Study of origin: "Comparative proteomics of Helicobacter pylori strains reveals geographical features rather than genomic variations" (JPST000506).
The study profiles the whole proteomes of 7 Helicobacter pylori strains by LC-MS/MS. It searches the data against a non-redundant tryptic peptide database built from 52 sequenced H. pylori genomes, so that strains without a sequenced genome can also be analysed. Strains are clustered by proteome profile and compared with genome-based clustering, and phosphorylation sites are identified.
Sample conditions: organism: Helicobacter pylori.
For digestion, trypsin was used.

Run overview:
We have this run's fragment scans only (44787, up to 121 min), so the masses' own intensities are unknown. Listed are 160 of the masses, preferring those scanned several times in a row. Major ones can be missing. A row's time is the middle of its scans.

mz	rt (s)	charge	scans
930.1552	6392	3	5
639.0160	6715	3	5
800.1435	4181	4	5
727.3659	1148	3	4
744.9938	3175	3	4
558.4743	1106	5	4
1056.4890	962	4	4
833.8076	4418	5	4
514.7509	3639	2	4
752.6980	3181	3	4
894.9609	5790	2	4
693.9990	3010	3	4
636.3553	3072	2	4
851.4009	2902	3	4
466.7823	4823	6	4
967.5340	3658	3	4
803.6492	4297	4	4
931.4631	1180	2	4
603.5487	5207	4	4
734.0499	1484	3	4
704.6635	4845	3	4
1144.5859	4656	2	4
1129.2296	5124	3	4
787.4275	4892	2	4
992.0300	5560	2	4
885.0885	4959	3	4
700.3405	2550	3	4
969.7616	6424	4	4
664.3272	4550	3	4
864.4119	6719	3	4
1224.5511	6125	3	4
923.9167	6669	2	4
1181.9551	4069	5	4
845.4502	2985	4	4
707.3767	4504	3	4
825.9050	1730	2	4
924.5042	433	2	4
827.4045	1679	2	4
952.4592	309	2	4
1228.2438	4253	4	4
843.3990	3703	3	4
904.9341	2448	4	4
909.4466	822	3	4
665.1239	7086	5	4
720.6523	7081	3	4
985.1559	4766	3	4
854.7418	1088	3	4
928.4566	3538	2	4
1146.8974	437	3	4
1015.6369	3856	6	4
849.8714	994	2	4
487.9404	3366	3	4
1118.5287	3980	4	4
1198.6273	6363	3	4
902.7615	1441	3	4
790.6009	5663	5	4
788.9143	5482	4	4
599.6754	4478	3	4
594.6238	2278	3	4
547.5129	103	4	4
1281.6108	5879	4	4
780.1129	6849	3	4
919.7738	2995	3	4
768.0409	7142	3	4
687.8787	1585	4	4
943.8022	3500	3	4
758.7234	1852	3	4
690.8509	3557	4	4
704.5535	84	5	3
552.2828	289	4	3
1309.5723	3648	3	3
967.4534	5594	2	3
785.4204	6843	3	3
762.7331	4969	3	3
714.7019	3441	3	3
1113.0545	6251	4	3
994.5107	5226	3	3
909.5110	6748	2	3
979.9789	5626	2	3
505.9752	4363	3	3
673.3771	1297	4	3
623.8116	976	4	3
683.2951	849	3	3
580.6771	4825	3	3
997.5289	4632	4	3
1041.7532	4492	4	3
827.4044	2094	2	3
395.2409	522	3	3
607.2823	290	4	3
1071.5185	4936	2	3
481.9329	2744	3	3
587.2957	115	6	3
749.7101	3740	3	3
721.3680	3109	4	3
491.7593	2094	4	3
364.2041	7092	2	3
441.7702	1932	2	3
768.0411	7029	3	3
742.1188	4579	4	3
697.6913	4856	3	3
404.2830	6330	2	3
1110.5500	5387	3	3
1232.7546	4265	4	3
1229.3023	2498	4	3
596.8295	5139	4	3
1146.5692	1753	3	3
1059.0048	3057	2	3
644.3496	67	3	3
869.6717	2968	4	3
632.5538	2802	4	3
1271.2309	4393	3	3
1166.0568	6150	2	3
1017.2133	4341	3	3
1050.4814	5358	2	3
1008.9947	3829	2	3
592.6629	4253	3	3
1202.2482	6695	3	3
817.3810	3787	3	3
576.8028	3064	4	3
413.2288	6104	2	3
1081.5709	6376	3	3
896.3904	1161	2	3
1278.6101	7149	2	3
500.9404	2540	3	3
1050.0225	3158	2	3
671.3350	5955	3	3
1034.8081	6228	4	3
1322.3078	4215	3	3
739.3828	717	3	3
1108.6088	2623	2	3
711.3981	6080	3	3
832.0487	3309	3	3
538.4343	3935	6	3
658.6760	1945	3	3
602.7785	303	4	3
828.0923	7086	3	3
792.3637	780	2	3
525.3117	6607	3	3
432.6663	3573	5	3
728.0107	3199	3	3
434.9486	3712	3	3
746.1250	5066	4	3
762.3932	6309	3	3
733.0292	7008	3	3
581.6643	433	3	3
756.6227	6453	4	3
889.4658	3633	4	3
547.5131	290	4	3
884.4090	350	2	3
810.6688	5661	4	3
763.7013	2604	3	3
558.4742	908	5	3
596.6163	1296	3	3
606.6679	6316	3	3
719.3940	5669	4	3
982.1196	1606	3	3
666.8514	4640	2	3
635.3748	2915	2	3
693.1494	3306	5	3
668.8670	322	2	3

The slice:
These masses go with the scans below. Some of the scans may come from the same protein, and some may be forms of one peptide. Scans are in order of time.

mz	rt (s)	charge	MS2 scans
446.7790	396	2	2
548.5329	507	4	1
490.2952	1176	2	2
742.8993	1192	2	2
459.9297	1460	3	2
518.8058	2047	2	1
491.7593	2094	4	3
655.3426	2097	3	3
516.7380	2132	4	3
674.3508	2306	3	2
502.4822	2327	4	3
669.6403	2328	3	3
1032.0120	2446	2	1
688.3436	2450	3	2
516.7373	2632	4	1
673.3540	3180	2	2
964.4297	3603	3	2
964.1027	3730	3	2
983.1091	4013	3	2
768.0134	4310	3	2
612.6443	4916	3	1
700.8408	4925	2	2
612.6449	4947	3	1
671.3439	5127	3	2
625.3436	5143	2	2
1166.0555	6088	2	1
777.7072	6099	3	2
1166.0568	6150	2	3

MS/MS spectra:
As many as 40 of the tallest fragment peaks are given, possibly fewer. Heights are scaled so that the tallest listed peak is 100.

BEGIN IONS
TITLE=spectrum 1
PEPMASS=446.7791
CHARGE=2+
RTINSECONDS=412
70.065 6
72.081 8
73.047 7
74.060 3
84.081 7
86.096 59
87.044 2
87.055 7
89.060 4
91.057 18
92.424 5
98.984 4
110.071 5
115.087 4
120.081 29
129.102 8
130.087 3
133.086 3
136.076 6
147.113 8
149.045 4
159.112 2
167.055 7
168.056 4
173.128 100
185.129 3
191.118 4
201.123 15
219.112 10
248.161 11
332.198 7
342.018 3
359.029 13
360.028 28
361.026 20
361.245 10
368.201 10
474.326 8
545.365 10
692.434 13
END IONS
Assigned peaks:
74.060	imm T
84.081	imm K-NH3
86.096	imm L/I
120.081	imm F
129.102	y1-H2O
130.087	y1-NH3
147.113	y1
173.128	a2
185.129	internal AI
191.118	internal FA-CO
201.123	b2
219.112	internal FA
248.161	y2
332.198	internal LFA
361.245	y3
474.326	y4
545.365	y5
692.434	y6
Peptide call: SLFAILTK, firm
Protein: Superoxide dismutase [Fe] (sodB, Q9ZKE6)

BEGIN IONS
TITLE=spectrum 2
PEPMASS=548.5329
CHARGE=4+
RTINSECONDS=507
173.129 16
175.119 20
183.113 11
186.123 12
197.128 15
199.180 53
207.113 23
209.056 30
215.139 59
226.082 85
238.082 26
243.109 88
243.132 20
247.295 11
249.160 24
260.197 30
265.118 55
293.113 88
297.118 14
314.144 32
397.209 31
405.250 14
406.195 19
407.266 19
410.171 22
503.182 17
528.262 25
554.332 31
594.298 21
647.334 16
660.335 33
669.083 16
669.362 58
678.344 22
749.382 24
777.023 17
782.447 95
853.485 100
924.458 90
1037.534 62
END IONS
Assigned peaks:
397.209	y3
405.250	b3
406.195	internal YLE
528.262	internal IYNH
660.335	b6-H2O
678.344	b6
749.382	b7
924.458	y7
1037.534	y8
Peptide call: KYLEGSAYEIIYNHLSYK, good
Protein: NADH-quinone oxidoreductase (HPKE_14230, A0A7G1HP99)

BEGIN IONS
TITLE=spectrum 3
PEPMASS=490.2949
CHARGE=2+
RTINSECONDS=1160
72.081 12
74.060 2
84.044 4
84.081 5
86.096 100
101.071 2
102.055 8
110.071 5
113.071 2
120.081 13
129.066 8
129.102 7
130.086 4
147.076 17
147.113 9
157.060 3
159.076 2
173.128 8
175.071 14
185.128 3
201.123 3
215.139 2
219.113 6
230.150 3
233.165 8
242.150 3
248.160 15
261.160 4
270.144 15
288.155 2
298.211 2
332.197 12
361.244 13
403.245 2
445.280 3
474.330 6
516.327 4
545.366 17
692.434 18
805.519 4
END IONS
Compared with scan 1, this peptide measures about 87.03 Da heavier. Shared peaks include scan 1's y1, y2, y3, y4, y5 and y6. Moved by the same mass: that scan's b2 to 288.155 (b3 here).
Assigned peaks:
74.060	imm T
84.081	imm K-NH3
86.096	imm L/I
120.081	imm F
129.102	y1-H2O
130.086	y1-NH3
147.076	a2
147.113	y1
157.060	b2-H2O
173.128	internal SL-CO
175.071	b2
185.128	internal AI
201.123	internal SL
215.139	internal LT
219.113	internal FA
230.150	y2-H2O
233.165	internal LF-CO
248.160	y2
261.160	internal LF
270.144	b3-H2O
288.155	b3
298.211	internal AIL
332.197	internal LFA
361.244	y3
445.280	internal LFAI
474.330	y4
545.366	y5
692.434	y6
805.519	y7
Peptide call: SSLFAILTK, firm
Protein: Superoxide dismutase [Fe] (sodB, Q9ZKE6)

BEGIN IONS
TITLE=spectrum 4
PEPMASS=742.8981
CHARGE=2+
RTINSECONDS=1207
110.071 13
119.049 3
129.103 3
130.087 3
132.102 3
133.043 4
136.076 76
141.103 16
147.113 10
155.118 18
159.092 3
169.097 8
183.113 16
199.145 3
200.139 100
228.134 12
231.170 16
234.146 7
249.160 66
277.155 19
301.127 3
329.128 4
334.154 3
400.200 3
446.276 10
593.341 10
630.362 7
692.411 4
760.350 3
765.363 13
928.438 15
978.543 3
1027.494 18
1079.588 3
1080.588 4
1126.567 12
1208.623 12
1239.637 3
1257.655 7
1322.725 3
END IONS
Assigned peaks:
129.103	y1-H2O
130.087	y1-NH3
136.076	imm Y
147.113	y1
159.092	imm W
249.160	a2
277.155	b2
334.154	internal FW
446.276	y3
593.341	y4
692.411	y5
978.543	y8
1079.588	y9
1080.588	y9 13C
1208.623	y10
Peptide call: YIETNTAVFWIK, good
Protein: NADH-quinone oxidoreductase (HPKE_14230, A0A7G1HP99)

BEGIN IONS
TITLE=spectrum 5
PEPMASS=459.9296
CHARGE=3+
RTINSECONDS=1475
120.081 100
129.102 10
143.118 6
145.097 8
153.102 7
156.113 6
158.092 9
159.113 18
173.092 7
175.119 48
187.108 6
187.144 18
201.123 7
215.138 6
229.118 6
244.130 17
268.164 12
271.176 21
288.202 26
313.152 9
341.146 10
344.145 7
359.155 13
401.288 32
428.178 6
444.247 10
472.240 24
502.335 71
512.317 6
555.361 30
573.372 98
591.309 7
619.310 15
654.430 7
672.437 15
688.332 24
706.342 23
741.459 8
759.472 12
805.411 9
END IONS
Assigned peaks:
120.081	imm F
145.097	internal AT-CO
158.092	y1-NH3
159.113	internal SV-CO
173.092	internal AT
175.119	y1
187.108	internal SV
187.144	internal TI-CO
201.123	internal DI-CO
215.138	internal TI
229.118	internal DI
244.130	b2
271.176	y2-NH3
288.202	y2
341.146	b3-H2O
344.145	internal DDI
359.155	b3
401.288	y3
444.247	a4
472.240	b4
502.335	y4
555.361	y5-H2O
573.372	y5
591.309	a5
619.310	b5
654.430	y6-H2O
672.437	y6
688.332	b6-H2O
706.342	b6
741.459	y7-H2O
759.472	y7
805.411	b7
Peptide call: KDDIFSVATILR, tentative or KDDIFSVATLLR, tentative
Leucine and isoleucine cannot be told apart here.
Protein: NADH-quinone oxidoreductase (HPKE_14230, A0A7G1HP99)

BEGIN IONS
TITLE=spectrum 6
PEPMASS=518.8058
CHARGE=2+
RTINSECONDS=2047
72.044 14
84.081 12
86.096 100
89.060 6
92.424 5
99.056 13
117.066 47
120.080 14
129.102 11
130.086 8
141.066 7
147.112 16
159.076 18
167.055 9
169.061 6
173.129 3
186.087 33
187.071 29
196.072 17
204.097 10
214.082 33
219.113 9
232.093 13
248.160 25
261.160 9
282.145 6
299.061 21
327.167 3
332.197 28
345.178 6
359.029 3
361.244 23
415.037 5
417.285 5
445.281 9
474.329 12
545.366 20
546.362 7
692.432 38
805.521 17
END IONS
Compared with scan 3, the neutral mass is about 57.02 Da heavier. Recurring here: that scan's y1, y2, y3, y4, y5, y6 and y7. Shifted by that mass: scan 3's b2 to 232.093, b3 to 345.178.
Assigned peaks:
84.081	imm K-NH3
86.096	imm L/I
117.066	a1
120.080	imm F
129.102	y1-H2O
130.086	y1-NH3
147.112	y1
204.097	a2
214.082	b2-H2O
219.113	internal FA
232.093	b2
248.160	y2
261.160	internal LF
327.167	b3-H2O
332.197	internal LFA
345.178	b3
361.244	y3
445.281	internal LFAI
474.329	y4
545.366	y5
546.362	y5 13C
692.432	y6
805.521	y7
Peptide call: [Carbamidomethyl]-SSLFAILTK, fair
Protein: Superoxide dismutase [Fe] (sodB, Q9ZKE6), if the peptide is right

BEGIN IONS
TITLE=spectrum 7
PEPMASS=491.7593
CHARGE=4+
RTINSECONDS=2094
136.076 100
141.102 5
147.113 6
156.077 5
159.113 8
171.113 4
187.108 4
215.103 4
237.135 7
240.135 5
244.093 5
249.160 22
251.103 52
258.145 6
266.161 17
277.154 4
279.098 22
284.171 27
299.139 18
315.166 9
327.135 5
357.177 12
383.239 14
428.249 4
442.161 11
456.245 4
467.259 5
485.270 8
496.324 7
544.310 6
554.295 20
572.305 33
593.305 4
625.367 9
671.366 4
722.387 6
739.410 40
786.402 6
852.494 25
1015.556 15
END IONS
Assigned peaks:
136.076	imm Y
147.113	y1
159.113	internal SV-CO
171.113	internal GL
187.108	internal SV
215.103	internal VD
237.135	internal VH
240.135	b2-H2O
244.093	internal NE
249.160	internal YI-CO
251.103	internal DY-CO
258.145	b2
266.161	y2-H2O
277.154	internal YI
279.098	internal DY
284.171	y2
299.139	internal YY-CO
315.166	b3
327.135	internal YY
357.177	internal INE
383.239	y3
428.249	b4
442.161	internal DYY
456.245	internal NELV
467.259	b5-H2O
485.270	b5
496.324	y4
544.310	a6
554.295	b6-H2O
572.305	b6
625.367	y5
671.366	b7
722.387	y6-NH3
739.410	y6
786.402	b8
852.494	y7
1015.556	y8
Peptide call: KEGLGSVDYYINELVHK, firm
Protein: Superoxide dismutase [Fe] (sodB, Q9ZKE6)

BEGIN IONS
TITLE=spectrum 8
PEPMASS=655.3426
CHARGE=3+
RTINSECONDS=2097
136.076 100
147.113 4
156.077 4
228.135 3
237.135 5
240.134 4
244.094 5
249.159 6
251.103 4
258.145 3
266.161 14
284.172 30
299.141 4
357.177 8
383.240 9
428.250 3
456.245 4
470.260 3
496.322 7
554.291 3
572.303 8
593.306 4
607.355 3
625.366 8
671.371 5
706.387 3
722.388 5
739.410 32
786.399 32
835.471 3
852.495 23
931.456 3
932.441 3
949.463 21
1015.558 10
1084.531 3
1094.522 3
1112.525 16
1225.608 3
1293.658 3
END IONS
The same neutral mass as scan 7, at another charge and at about the same time. The peaks in common include that scan's y1, y2, y3, y4, y5, y6, y7 and y8.
Assigned peaks:
136.076	imm Y
147.113	y1
228.135	internal IN
237.135	internal VH
240.134	b2-H2O
244.094	internal NE
258.145	b2
266.161	y2-H2O
284.172	y2
357.177	internal INE
383.240	y3
428.250	b4
456.245	internal NELV
470.260	internal INEL
496.322	y4
554.291	b6-H2O
572.303	b6
607.355	y5-H2O
625.366	y5
671.371	b7
722.388	y6-NH3
739.410	y6
786.399	b8
835.471	y7-NH3
852.495	y7
931.456	b9-H2O
932.441	b9-NH3
949.463	b9
1015.558	y8
1084.531	a10
1094.522	b10-H2O
1112.525	b10
1225.608	b11
1293.658	y10
Peptide call: KEGLGSVDYYINELVHK, firm
Protein: Superoxide dismutase [Fe] (sodB, Q9ZKE6)

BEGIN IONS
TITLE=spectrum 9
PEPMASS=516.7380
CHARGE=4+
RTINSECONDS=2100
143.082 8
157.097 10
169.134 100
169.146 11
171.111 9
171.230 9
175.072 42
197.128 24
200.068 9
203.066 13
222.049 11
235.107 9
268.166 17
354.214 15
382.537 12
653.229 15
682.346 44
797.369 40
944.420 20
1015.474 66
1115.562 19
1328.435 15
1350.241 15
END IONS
Assigned peaks:
169.134	internal PV-CO
171.111	internal VA
175.072	a2
197.128	internal PV
203.066	b2
268.166	internal PVA
653.229	b6
682.346	y5
797.369	y6
944.420	y7
1015.474	y8
Peptide call: DSMGDFLSPVAFDFH[Carbamidomethyl]HGK, speculative or DSMGDFLSPVAFDFHH[Carbamidomethyl]GK, speculative
The doubt is over which residue is modified.
Protein: Superoxide dismutase [Fe] (sodB, Q9ZKE6), if the peptide is right

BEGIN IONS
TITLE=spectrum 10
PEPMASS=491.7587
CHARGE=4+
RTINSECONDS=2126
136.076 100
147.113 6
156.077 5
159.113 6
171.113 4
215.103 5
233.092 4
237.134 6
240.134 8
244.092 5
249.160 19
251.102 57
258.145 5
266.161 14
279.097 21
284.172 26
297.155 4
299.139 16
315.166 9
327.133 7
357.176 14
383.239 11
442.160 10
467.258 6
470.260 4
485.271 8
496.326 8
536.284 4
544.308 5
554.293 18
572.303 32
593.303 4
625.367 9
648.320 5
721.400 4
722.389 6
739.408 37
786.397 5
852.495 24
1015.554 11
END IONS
The same neutral mass as scan 8, at another charge and at about the same time. The peaks in common include that scan's y1, y2, y3, y4, y5, y6, y7 and y8.
Assigned peaks:
136.076	imm Y
147.113	y1
171.113	internal GL
215.103	internal VD
237.134	internal VH
240.134	b2-H2O
244.092	internal NE
251.102	internal DY-CO
258.145	b2
266.161	y2-H2O
279.097	internal DY
284.172	y2
297.155	b3-H2O
299.139	internal YY-CO
315.166	b3
327.133	internal YY
357.176	internal INE
383.239	y3
442.160	internal DYY
467.258	b5-H2O
470.260	internal INEL
485.271	b5
496.326	y4
544.308	a6
554.293	b6-H2O
572.303	b6
625.367	y5
721.400	y6-H2O
722.389	y6-NH3
739.408	y6
786.397	b8
852.495	y7
1015.554	y8
Peptide call: KEGLGSVDYYINELVHK, firm
Protein: Superoxide dismutase [Fe] (sodB, Q9ZKE6)

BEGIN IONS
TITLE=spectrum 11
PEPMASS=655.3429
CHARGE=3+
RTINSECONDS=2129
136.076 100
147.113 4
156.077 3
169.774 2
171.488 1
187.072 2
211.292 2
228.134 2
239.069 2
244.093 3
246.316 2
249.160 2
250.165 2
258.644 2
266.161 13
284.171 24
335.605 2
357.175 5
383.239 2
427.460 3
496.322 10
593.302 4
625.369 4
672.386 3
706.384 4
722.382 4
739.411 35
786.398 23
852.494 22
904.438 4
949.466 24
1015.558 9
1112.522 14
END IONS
Same precursor as scan 8. Shared peaks include that scan's y1, y2, y3, y4, y5, y6, y7 and y8.
Assigned peaks:
136.076	imm Y
147.113	y1
187.072	internal EG
228.134	internal IN
244.093	internal NE
266.161	y2-H2O
284.171	y2
357.175	internal INE
383.239	y3
496.322	y4
625.369	y5
722.382	y6-NH3
739.411	y6
786.398	b8
852.494	y7
949.466	b9
1015.558	y8
1112.522	b10
Peptide call: KEGLGSVDYYINELVHK, firm
Protein: Superoxide dismutase [Fe] (sodB, Q9ZKE6)

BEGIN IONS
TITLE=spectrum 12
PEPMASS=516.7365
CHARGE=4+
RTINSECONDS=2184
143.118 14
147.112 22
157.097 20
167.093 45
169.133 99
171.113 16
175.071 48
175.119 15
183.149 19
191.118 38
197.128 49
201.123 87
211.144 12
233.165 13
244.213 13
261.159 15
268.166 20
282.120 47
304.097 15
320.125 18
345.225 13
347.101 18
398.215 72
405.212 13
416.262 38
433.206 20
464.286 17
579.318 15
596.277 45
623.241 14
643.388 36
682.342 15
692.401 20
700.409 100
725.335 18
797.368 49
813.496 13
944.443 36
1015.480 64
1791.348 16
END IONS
Assigned peaks:
147.112	y1
175.071	a2
268.166	internal PVA
304.097	internal MGD
320.125	internal GDF
398.215	y3
433.206	internal GDFL
682.342	y5
797.368	y6
944.443	y7
1015.480	y8
Peptide call: DSMGDFLSPVAFDFHH[Carbamidomethyl]GK, speculative
Protein: Superoxide dismutase [Fe] (sodB, Q9ZKE6), if the peptide is right

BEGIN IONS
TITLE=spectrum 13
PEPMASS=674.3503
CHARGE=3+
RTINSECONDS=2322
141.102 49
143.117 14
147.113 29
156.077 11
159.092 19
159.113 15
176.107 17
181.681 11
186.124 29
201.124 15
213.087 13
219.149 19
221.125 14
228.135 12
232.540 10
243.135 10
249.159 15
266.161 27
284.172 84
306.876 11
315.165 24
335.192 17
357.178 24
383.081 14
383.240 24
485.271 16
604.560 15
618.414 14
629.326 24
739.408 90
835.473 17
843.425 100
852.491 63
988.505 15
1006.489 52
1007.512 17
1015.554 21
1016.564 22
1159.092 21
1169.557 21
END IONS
Assigned peaks:
147.113	y1
186.124	b1
228.135	internal IN
243.135	b4^2+
266.161	y2-H2O
284.172	y2
315.165	b2
357.178	internal INE
383.240	y3
485.271	b4
629.326	b6
739.408	y6
835.473	y7-NH3
843.425	b8
852.491	y7
1006.489	b9
1015.554	y8
1016.564	y8 13C
1169.557	b10
Peptide call: [Carbamidomethyl]-KEGLGSVDYYINELVHK, tentative or K[Carbamidomethyl]EGLGSVDYYINELVHK, tentative
The doubt is over which residue is modified.
Protein: Superoxide dismutase [Fe] (sodB, Q9ZKE6)

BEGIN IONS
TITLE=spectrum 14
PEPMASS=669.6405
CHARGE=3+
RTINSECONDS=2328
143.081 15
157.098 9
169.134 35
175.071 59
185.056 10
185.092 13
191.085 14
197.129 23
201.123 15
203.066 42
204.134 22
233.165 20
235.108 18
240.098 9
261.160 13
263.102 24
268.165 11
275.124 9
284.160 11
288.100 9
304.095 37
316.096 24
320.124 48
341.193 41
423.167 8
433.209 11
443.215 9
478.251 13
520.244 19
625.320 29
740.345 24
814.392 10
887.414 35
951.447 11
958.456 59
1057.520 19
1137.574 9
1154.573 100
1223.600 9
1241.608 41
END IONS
Assigned peaks:
157.098	internal SP-CO
169.134	internal PV-CO
175.071	a2
185.056	b2-H2O
185.092	internal SP
197.129	internal PV
201.123	internal LS
203.066	b2
204.134	y2
233.165	internal FL-CO
235.108	internal DF-CO
261.160	internal FL
263.102	internal DF
268.165	internal PVA
275.124	internal HH
284.160	internal SPV
304.095	internal MGD
316.096	b3-H2O
320.124	internal GDF
341.193	y3
433.209	internal GDFL
478.251	y4
625.320	y5
740.345	y6
887.414	y7
958.456	y8
1057.520	y9
1154.573	y10
1223.600	y11-H2O
1241.608	y11
Peptide call: DSMGDFLSPVAFDFHHGK, firm
Protein: Superoxide dismutase [Fe] (sodB, Q9ZKE6)

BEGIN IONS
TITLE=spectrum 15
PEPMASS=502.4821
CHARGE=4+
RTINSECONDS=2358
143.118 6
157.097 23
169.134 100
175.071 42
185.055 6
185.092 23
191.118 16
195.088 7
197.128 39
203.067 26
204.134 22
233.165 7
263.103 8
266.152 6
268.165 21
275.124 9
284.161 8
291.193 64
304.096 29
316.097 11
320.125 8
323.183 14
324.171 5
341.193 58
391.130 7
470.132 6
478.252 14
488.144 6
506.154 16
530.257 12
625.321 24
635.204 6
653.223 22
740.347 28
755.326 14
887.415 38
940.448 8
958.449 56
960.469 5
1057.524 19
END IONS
Same neutral mass as scan 14, in a different charge state and at about the same time. The peaks in common include scan 14's y2, y3, y4, y5, y6, y7, y8 and y9.
Assigned peaks:
157.097	internal SP-CO
169.134	internal PV-CO
175.071	a2
185.055	b2-H2O
185.092	internal SP
195.088	internal HG
197.128	internal PV
203.067	b2
204.134	y2
263.103	internal DF
266.152	internal SPV-H2O
268.165	internal PVA
275.124	internal HH
284.161	internal SPV
304.096	internal MGD
316.097	b3-H2O
320.125	internal GDF
323.183	y3-H2O
324.171	y3-NH3
341.193	y3
391.130	b4
478.252	y4
488.144	b5-H2O
506.154	b5
530.257	internal PVAFD
625.321	y5
653.223	b6
740.347	y6
887.415	y7
940.448	y8-H2O
958.449	y8
1057.524	y9
Peptide call: DSMGDFLSPVAFDFHHGK, firm
Protein: Superoxide dismutase [Fe] (sodB, Q9ZKE6)

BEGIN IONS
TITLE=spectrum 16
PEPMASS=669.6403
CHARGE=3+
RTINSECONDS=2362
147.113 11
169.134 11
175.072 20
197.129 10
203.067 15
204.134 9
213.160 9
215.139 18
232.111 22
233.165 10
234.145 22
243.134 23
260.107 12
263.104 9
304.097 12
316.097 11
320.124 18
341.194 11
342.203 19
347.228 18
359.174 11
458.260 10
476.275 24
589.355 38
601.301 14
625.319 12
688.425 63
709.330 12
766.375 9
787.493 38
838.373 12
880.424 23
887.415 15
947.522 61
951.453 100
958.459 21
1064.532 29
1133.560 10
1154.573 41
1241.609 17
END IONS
The same neutral mass as scan 15, at another charge and at about the same time. The peaks in common include that scan's b2, y2, y3, y5, y7 and y8.
Assigned peaks:
147.113	y1
175.072	a2
203.067	b2
204.134	y2
304.097	internal MGD
316.097	b3-H2O
320.124	internal GDF
341.194	y3
625.319	y5
887.415	y7
958.459	y8
1154.573	y10
1241.609	y11
Peptide call: DSMGDFLSPVAFDFHHGK, firm
Protein: Superoxide dismutase [Fe] (sodB, Q9ZKE6)

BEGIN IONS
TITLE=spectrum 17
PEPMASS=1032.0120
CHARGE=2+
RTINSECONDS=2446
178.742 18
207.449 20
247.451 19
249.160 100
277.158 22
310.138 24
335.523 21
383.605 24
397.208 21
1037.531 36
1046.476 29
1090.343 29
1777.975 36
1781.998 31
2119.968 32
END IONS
Compared with scan 2, the neutral mass is about 128.09 Da lighter. Shared peaks include that scan's y3 and y8. Moved by the same mass: that scan's b3 to 277.158 (b2 here).
Assigned peaks:
249.160	a2
277.158	b2
397.208	y3
1037.531	y8
Peptide call: YLEGSAYEIIYNHLSYK, tentative
Protein: NADH-quinone oxidoreductase (HPKE_14230, A0A7G1HP99), if the peptide is right

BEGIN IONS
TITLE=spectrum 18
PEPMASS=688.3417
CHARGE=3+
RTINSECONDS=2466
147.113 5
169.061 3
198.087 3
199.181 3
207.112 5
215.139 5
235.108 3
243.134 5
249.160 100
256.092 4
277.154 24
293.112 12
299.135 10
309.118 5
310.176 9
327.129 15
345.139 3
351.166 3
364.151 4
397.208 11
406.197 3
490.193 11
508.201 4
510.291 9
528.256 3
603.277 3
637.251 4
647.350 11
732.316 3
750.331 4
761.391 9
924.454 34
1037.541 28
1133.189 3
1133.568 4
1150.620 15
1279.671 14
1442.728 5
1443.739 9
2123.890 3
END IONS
Compared with scan 2, this peptide measures about 128.10 Da lighter. The peaks in common include that scan's y3, y7 and y8. Moved by the same mass: scan 2's b3 to 277.154 (b2 here).
Assigned peaks:
147.113	y1
207.112	internal AY-CO
215.139	internal LE-CO
235.108	internal AY
243.134	internal LE
249.160	a2
277.154	b2
293.112	internal YE
310.176	y2
345.139	internal EGSA
364.151	internal AYE
397.208	y3
406.197	b3
510.291	y4
528.256	internal IYNH
603.277	b6-H2O
647.350	y5
761.391	y6
924.454	y7
1037.541	y8
1150.620	y9
1279.671	y10
1442.728	y11
1443.739	y11 13C
Peptide call: YLEGSAYEIIYNHLSYK, firm
Protein: NADH-quinone oxidoreductase (HPKE_14230, A0A7G1HP99)

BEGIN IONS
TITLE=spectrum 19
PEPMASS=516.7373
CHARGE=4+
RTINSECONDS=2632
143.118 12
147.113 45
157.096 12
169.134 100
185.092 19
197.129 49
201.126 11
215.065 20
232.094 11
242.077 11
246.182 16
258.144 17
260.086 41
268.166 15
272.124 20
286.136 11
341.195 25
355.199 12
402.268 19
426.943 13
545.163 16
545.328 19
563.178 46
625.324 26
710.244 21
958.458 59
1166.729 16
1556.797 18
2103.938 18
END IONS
Assigned peaks:
147.113	y1
157.096	internal SP-CO
169.134	internal PV-CO
185.092	internal SP
197.129	internal PV
201.126	internal LS
232.094	a2
242.077	b2-H2O
260.086	b2
268.166	internal PVA
341.195	y3
355.199	internal SPVA
545.163	b5-H2O
563.178	b5
625.324	y5
710.244	b6
958.458	y8
Peptide call: [Carbamidomethyl]-DSMGDFLSPVAFDFHHGK, speculative
Protein: Superoxide dismutase [Fe] (sodB, Q9ZKE6), if the peptide is right

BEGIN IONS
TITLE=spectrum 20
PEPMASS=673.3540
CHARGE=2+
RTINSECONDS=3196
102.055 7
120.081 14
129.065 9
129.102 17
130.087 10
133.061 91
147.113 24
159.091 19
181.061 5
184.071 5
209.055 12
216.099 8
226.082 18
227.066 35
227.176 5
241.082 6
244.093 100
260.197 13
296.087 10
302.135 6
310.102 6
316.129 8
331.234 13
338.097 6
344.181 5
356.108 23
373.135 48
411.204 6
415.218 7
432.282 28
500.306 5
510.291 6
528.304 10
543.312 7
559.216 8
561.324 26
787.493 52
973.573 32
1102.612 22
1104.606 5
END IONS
Assigned peaks:
102.055	imm E
129.102	y1-H2O
130.087	y1-NH3
147.113	y1
159.091	imm W
216.099	a2
226.082	b2-H2O
227.066	b2-NH3
227.176	internal LL
244.093	b2
260.197	y2
302.135	internal ETA
316.129	internal EW
331.234	y3
344.181	internal LET
356.108	b3-NH3
373.135	b3
415.218	internal LETA
432.282	y4
543.312	y5-H2O
559.216	b4
561.324	y5
787.493	y7
973.573	y8
1102.612	y9
Peptide call: DQEWLLETALK, firm
Protein: NADH-ubiquinone oxidoreductase subunit F (HPATCC43504_00530, A0AAD1DA93)

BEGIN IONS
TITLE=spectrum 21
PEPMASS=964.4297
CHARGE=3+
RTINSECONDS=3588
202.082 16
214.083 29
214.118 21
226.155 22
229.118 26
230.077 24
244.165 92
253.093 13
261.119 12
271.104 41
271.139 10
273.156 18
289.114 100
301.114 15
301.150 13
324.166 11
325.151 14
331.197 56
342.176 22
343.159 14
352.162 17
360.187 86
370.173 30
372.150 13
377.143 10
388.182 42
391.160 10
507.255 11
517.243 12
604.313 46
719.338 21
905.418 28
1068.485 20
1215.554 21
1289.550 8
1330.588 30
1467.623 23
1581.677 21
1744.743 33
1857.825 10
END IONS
Assigned peaks:
202.082	internal SGG
214.083	b3-H2O
214.118	internal GGV
226.155	y2-H2O
230.077	internal NN[Deamidated]
244.165	y2
253.093	internal HD
261.119	a4
271.104	b4-H2O
271.139	internal AAQ
289.114	b4
301.114	internal NN[Deamidated]A
301.150	internal SGGV
331.197	y3
360.187	a5
370.173	b5-H2O
372.150	internal NN[Deamidated]AA
377.143	internal FNN[Deamidated]
388.182	b5
517.243	b6-H2O
604.313	y5
719.338	y6
905.418	y7
1068.485	y8
1215.554	y9
1330.588	y10
1467.623	y11
1581.677	y12
1744.743	y13
1857.825	y14
Peptide call: SSGGVFNN[Deamidated]AAQIYNHDFYWDC[Carbamidomethyl]LSPK, tentative or SSGGVFN[Deamidated]NAAQIYNHDFYWDC[Carbamidomethyl]LSPK, speculative or SSGGVFNNAAQ[Deamidated]IYNHDFYWDC[Carbamidomethyl]LSPK, speculative
The doubt is over which residue is modified.
Protein: Superoxide dismutase [Fe] (sodB, Q9ZKE6)

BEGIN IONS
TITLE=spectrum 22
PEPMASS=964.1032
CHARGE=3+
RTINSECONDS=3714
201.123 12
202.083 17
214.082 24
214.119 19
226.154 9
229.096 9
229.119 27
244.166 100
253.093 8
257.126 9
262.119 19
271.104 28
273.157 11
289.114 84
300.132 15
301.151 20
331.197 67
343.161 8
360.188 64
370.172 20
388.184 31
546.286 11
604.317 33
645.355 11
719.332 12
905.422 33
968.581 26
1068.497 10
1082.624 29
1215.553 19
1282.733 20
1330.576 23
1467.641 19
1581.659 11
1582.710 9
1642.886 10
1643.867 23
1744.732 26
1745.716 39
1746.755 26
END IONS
Assigned peaks:
201.123	internal LS
202.083	internal SGG
214.082	b3-H2O
214.119	internal GGV
226.154	y2-H2O
229.096	internal NN
244.166	y2
253.093	internal HD
257.126	internal NAA
262.119	internal FN
271.104	b4-H2O
289.114	b4
300.132	internal NNA
301.151	internal SGGV
331.197	y3
360.188	a5
370.172	b5-H2O
388.184	b5
604.317	y5
719.332	y6
905.422	b10
1068.497	y8
1215.553	y9
1330.576	y10
1467.641	y11
1581.659	y12
1744.732	y13
1745.716	y13 13C
Peptide call: SSGGVFNNAAQIYNHDFYWDC[Carbamidomethyl]LSPK, firm
Protein: Superoxide dismutase [Fe] (sodB, Q9ZKE6)

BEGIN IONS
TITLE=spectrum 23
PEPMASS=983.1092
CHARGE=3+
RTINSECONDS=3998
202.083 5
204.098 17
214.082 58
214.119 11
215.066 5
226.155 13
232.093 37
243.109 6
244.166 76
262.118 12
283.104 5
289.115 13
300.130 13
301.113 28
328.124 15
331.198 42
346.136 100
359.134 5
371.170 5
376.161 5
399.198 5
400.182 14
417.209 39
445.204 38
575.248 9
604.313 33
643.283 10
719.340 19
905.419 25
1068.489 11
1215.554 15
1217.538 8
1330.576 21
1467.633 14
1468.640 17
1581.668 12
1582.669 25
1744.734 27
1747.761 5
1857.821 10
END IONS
Relative to scan 22, this peptide measures about 57.02 Da heavier. Recurring here: that scan's y5, y6, y8, y9, y10, y11, y12 and y13. Shifted by that mass: that scan's b4 to 346.136, b5 to 445.204.
Assigned peaks:
202.083	internal SGG
204.098	a2
214.082	b2-H2O
214.119	internal GGV
226.155	y2-H2O
232.093	b2
244.166	y2
262.118	internal FN
289.115	b3
300.130	internal NNA
328.124	b4-H2O
331.198	y3
346.136	b4
371.170	internal NNAA
376.161	internal FNN
417.209	a5
445.204	b5
604.313	y5
719.340	y6
905.419	y7
1068.489	y8
1215.554	y9
1330.576	y10
1467.633	y11
1468.640	y11 13C
1581.668	y12
1744.734	y13
1857.821	y14
Peptide call: [Carbamidomethyl]-SSGGVFNNAAQIYNHDFYWDC[Carbamidomethyl]LSPK, fair
Protein: Superoxide dismutase [Fe] (sodB, Q9ZKE6), if the peptide is right

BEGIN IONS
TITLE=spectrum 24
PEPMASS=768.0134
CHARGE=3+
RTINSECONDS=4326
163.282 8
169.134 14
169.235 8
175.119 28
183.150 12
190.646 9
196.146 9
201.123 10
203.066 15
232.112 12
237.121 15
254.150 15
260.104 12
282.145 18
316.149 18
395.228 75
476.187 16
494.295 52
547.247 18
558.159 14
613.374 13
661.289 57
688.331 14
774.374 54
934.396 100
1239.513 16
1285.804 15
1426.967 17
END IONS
Assigned peaks:
175.119	y1
203.066	b2
232.112	internal C[Carbamidomethyl]V-CO
260.104	internal C[Carbamidomethyl]V
316.149	b3
476.187	b4
547.247	y4
661.289	y5
688.331	b6
774.374	y6
934.396	y7
Peptide call: SDLC[Carbamidomethyl]VLFGGFSNAC[Carbamidomethyl]LNENER, good
Protein: NADH-ubiquinone oxidoreductase subunit F (HPATCC43504_00530, A0AAD1DA93)

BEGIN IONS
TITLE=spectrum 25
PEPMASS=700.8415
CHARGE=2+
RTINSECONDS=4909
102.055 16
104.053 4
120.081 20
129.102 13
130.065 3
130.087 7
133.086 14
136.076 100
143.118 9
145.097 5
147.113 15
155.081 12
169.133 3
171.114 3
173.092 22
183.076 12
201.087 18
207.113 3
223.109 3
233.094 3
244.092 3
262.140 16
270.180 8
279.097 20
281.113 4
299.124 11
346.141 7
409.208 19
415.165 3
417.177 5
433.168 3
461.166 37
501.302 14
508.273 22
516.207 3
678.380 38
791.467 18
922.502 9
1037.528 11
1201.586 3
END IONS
Assigned peaks:
102.055	a1
104.053	imm M
120.081	imm F
129.102	y1-H2O
130.087	y1-NH3
136.076	imm Y
143.118	internal LG-CO
147.113	y1
171.114	internal LG
173.092	a2
183.076	b2-H2O
201.087	b2
262.140	y2
270.180	internal GIV
279.097	internal YD
346.141	b3-H2O
409.208	y3
417.177	internal DMLG
461.166	b4-H2O
508.273	y4
678.380	y6
791.467	y7
922.502	y8
1037.528	y9
Peptide call: EAYDMLGIVFDK, firm
Protein: NADH-quinone oxidoreductase (HPKE_14230, A0A7G1HP99)

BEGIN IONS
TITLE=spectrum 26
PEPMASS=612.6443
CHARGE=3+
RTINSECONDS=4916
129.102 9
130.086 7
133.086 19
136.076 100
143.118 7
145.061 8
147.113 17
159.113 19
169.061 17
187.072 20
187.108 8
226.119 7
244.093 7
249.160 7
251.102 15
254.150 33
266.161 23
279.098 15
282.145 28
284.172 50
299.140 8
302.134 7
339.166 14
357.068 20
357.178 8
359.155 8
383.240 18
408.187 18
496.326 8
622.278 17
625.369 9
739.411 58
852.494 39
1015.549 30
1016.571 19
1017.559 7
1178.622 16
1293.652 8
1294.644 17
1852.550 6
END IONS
Against scan 10, this peptide measures about 128.09 Da lighter. The peaks in common include that scan's y1, y2, y3, y4, y5, y6 and y7. Moved by the same mass: that scan's b3 to 187.072 (b2 here), b5 to 357.178 (b4 here).
Assigned peaks:
129.102	y1-H2O
130.086	y1-NH3
136.076	imm Y
145.061	internal GS
147.113	y1
159.113	internal SV-CO
169.061	b2-H2O
187.072	b2
187.108	internal SV
244.093	internal NE
251.102	internal DY-CO
266.161	y2-H2O
279.098	internal DY
282.145	b3-H2O
284.172	y2
302.134	internal SVD
339.166	b4-H2O
357.178	b4
359.155	internal GSVD
383.240	y3
496.326	y4
625.369	y5
739.411	y6
852.494	y7
1178.622	y9
1293.652	y10
Peptide call: EGLGSVDYYINELVHK, firm
Protein: Superoxide dismutase [Fe] (sodB, Q9ZKE6)

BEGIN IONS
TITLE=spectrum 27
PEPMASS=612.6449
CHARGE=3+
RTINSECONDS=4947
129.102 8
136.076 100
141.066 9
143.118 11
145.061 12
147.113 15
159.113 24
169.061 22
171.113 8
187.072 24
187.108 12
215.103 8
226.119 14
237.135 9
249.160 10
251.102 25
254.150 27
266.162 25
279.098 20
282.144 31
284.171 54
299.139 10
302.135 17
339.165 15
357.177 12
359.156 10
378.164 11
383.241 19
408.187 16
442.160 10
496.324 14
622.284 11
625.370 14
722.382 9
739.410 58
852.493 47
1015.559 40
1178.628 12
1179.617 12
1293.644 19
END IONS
Same precursor as scan 26. Shared peaks include that scan's y2, y3, y4, y5, y6, y7, y9 and y10.
Assigned peaks:
129.102	y1-H2O
136.076	imm Y
143.118	internal GL-CO
145.061	internal GS
147.113	y1
159.113	internal SV-CO
169.061	b2-H2O
171.113	internal GL
187.072	b2
187.108	internal SV
215.103	internal VD
237.135	internal VH
251.102	internal DY-CO
266.162	y2-H2O
279.098	internal DY
282.144	b3-H2O
284.171	y2
302.135	internal SVD
339.165	b4-H2O
357.177	b4
359.156	internal GSVD
378.164	internal VDY
383.241	y3
442.160	internal DYY
496.324	y4
625.370	y5
722.382	y6-NH3
739.410	y6
852.493	y7
1015.559	y8
1178.628	y9
1179.617	y9 13C
1293.644	y10
Peptide call: EGLGSVDYYINELVHK, firm
Protein: Superoxide dismutase [Fe] (sodB, Q9ZKE6)

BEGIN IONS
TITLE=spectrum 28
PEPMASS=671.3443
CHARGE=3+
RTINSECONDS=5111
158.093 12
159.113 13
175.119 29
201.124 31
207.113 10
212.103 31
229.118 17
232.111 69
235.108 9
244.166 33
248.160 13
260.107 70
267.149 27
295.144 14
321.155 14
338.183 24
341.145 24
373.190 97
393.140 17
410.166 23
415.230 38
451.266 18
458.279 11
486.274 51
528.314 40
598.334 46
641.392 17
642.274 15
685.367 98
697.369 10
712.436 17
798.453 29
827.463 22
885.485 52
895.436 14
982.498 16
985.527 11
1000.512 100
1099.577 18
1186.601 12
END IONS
Assigned peaks:
158.093	y1-NH3
175.119	y1
201.124	internal SL
207.113	internal SF-CO
212.103	internal PN
232.111	a2
235.108	internal SF
260.107	b2
321.155	y2-NH3
338.183	y2
341.145	internal PNE
373.190	b3
451.266	y3
458.279	a4
486.274	b4
598.334	y4
642.274	internal PNESVD
685.367	y5
697.369	b6
798.453	y6
885.485	y7
895.436	b8-H2O
982.498	y8-H2O
1000.512	y8
1099.577	y9
1186.601	y10
Peptide call: C[Carbamidomethyl]VLLPNESVDSLSFLYR, firm
Protein: NADH-quinone oxidoreductase (HPKE_14230, A0A7G1HP99)

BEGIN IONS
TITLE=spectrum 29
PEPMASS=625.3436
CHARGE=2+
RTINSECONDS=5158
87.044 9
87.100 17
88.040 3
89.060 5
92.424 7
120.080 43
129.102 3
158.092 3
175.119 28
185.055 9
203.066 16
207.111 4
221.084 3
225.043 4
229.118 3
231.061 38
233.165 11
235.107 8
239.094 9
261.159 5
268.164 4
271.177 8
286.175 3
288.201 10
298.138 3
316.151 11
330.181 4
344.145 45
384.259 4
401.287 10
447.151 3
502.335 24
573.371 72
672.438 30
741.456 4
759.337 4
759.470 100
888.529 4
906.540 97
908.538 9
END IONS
Assigned peaks:
88.040	a1
120.080	imm F
158.092	y1-NH3
175.119	y1
203.066	a2
207.111	internal FS-CO
229.118	internal DI
231.061	b2
233.165	internal IF-CO
235.107	internal FS
261.159	internal IF
268.164	internal ATI-H2O
271.177	y2-NH3
286.175	internal ATI
288.201	y2
316.151	a3
344.145	b3
384.259	y3-NH3
401.287	y3
502.335	y4
573.371	y5
672.438	y6
741.456	y7-H2O
759.470	y7
888.529	y8-H2O
906.540	y8
Peptide call: DDIFSVATILR, tentative or DDIFSVATLLR, tentative
Leucine and isoleucine cannot be told apart here.
Protein: NADH-quinone oxidoreductase (HPKE_14230, A0A7G1HP99)

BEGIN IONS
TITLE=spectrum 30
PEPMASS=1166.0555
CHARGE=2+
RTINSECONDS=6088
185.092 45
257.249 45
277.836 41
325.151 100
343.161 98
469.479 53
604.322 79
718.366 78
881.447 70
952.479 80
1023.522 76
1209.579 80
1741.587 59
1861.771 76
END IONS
Assigned peaks:
343.161	b4-H2O
604.322	y5
718.366	y6
881.447	y7
952.479	y8
1023.522	y9
1209.579	y10
Peptide call: SATTLFGSGWNWAAYNLDTQK, good
Protein: Superoxide dismutase [Fe] (sodB, Q9ZKE6)

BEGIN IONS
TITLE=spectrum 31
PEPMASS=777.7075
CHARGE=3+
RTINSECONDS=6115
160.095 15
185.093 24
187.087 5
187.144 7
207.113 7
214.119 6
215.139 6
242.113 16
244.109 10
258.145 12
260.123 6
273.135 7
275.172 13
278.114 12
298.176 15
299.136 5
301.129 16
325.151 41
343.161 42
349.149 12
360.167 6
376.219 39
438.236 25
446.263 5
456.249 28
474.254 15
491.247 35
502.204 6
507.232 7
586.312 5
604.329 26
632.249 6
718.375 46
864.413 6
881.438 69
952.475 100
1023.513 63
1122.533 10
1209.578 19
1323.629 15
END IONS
Same neutral mass as scan 30, at another charge and at about the same time. Recurring here: that scan's y5, y6, y7, y8, y9 and y10.
Assigned peaks:
187.144	internal TL-CO
215.139	internal TL
242.113	b3-H2O
244.109	internal GW
258.145	y2-NH3
260.123	b3
273.135	internal WN-CO
275.172	y2
278.114	internal YN
301.129	internal WN
343.161	b4-H2O
349.149	internal AYN
376.219	y3
446.263	a5
456.249	b5-H2O
474.254	b5
491.247	y4
604.329	y5
718.375	y6
864.413	y7-NH3
881.438	y7
952.475	y8
1023.513	y9
1122.533	b11
1209.578	y10
1323.629	y11
Peptide call: SATTLFGSGWNWAAYNLDTQK, firm
Protein: Superoxide dismutase [Fe] (sodB, Q9ZKE6)

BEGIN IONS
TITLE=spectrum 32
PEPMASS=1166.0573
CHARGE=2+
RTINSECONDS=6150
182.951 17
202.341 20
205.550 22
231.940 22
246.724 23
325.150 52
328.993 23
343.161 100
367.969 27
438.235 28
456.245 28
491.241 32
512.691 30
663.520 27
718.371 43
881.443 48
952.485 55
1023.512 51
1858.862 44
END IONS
The same neutral mass as scan 31, in a different charge state. Recurring here: that scan's y4, y6, y7, y8 and y9.
Assigned peaks:
343.161	b4-H2O
456.245	b5-H2O
491.241	y4
718.371	y6
881.443	y7
952.485	y8
1023.512	y9
Peptide call: SATTLFGSGWNWAAYNLDTQK, good
Protein: Superoxide dismutase [Fe] (sodB, Q9ZKE6)

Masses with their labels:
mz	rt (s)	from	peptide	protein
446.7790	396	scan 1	SLFAILTK	sodB
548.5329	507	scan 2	KYLEGSAYEIIYNHLSYK	NADH-quinone oxidoreductase (A0A7G1HP99)
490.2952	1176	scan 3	SSLFAILTK	sodB
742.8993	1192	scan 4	YIETNTAVFWIK	NADH-quinone oxidoreductase (A0A7G1HP99)
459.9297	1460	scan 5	KDDIFSVATILR (I or L uncertain)	NADH-quinone oxidoreductase (A0A7G1HP99)
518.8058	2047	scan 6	[Carbamidomethyl]-SSLFAILTK (uncertain)	sodB, if the peptide is right
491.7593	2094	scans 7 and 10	KEGLGSVDYYINELVHK	sodB
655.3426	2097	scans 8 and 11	KEGLGSVDYYINELVHK	sodB
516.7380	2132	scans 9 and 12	DSMGDFLSPVAFDFHH[Carbamidomethyl]GK (only a guess)	sodB, if the peptide is right
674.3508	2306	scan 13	[Carbamidomethyl]-KEGLGSVDYYINELVHK (site uncertain)	sodB
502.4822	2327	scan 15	DSMGDFLSPVAFDFHHGK	sodB
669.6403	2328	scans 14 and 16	DSMGDFLSPVAFDFHHGK	sodB
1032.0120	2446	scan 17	YLEGSAYEIIYNHLSYK (uncertain)	NADH-quinone oxidoreductase (A0A7G1HP99), if the peptide is right
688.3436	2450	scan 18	YLEGSAYEIIYNHLSYK	NADH-quinone oxidoreductase (A0A7G1HP99)
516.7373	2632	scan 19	[Carbamidomethyl]-DSMGDFLSPVAFDFHHGK (only a guess)	sodB, if the peptide is right
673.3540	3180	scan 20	DQEWLLETALK	NADH-ubiquinone oxidoreductase subunit F (A0AAD1DA93)
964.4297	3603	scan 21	SSGGVFNN[Deamidated]AAQIYNHDFYWDC[Carbamidomethyl]LSPK (site uncertain)	sodB
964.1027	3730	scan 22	SSGGVFNNAAQIYNHDFYWDC[Carbamidomethyl]LSPK	sodB
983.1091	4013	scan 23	[Carbamidomethyl]-SSGGVFNNAAQIYNHDFYWDC[Carbamidomethyl]LSPK (uncertain)	sodB, if the peptide is right
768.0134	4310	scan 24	SDLC[Carbamidomethyl]VLFGGFSNAC[Carbamidomethyl]LNENER	NADH-ubiquinone oxidoreductase subunit F (A0AAD1DA93)
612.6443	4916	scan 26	EGLGSVDYYINELVHK	sodB
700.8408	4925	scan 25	EAYDMLGIVFDK	NADH-quinone oxidoreductase (A0A7G1HP99)
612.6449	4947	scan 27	EGLGSVDYYINELVHK	sodB
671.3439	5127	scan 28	C[Carbamidomethyl]VLLPNESVDSLSFLYR	NADH-quinone oxidoreductase (A0A7G1HP99)
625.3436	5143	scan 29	DDIFSVATILR (I or L uncertain)	NADH-quinone oxidoreductase (A0A7G1HP99)
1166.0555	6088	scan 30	SATTLFGSGWNWAAYNLDTQK	sodB
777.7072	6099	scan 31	SATTLFGSGWNWAAYNLDTQK	sodB
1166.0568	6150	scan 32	SATTLFGSGWNWAAYNLDTQK	sodB

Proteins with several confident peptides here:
- Scans 1, 3, 7, 8, 10, 11, 13, 14, 15, 16, 21, 22, 26, 27, 30, 31 and 32: 7 peptides of Superoxide dismutase [Fe] (sodB, Q9ZKE6). These scans cover residues 12-29, 50-83, 112-132 and 195-211 of its 213 residues. Scans 6, 9, 12, 19 and 23 may belong here too.
- Scans 2, 4, 5, 18, 25, 28 and 29: 7 peptides of NADH-quinone oxidoreductase (HPKE_14230, A0A7G1HP99). These scans cover residues 30-47, 54-77, 122-138 and 146-157 of its 265 residues. Scan 17 may belong here too.
- Scans 20 and 24: 2 peptides of NADH-ubiquinone oxidoreductase subunit F (HPATCC43504_00530, A0AAD1DA93). These scans cover residues 53-72 and 215-225 of its 330 residues.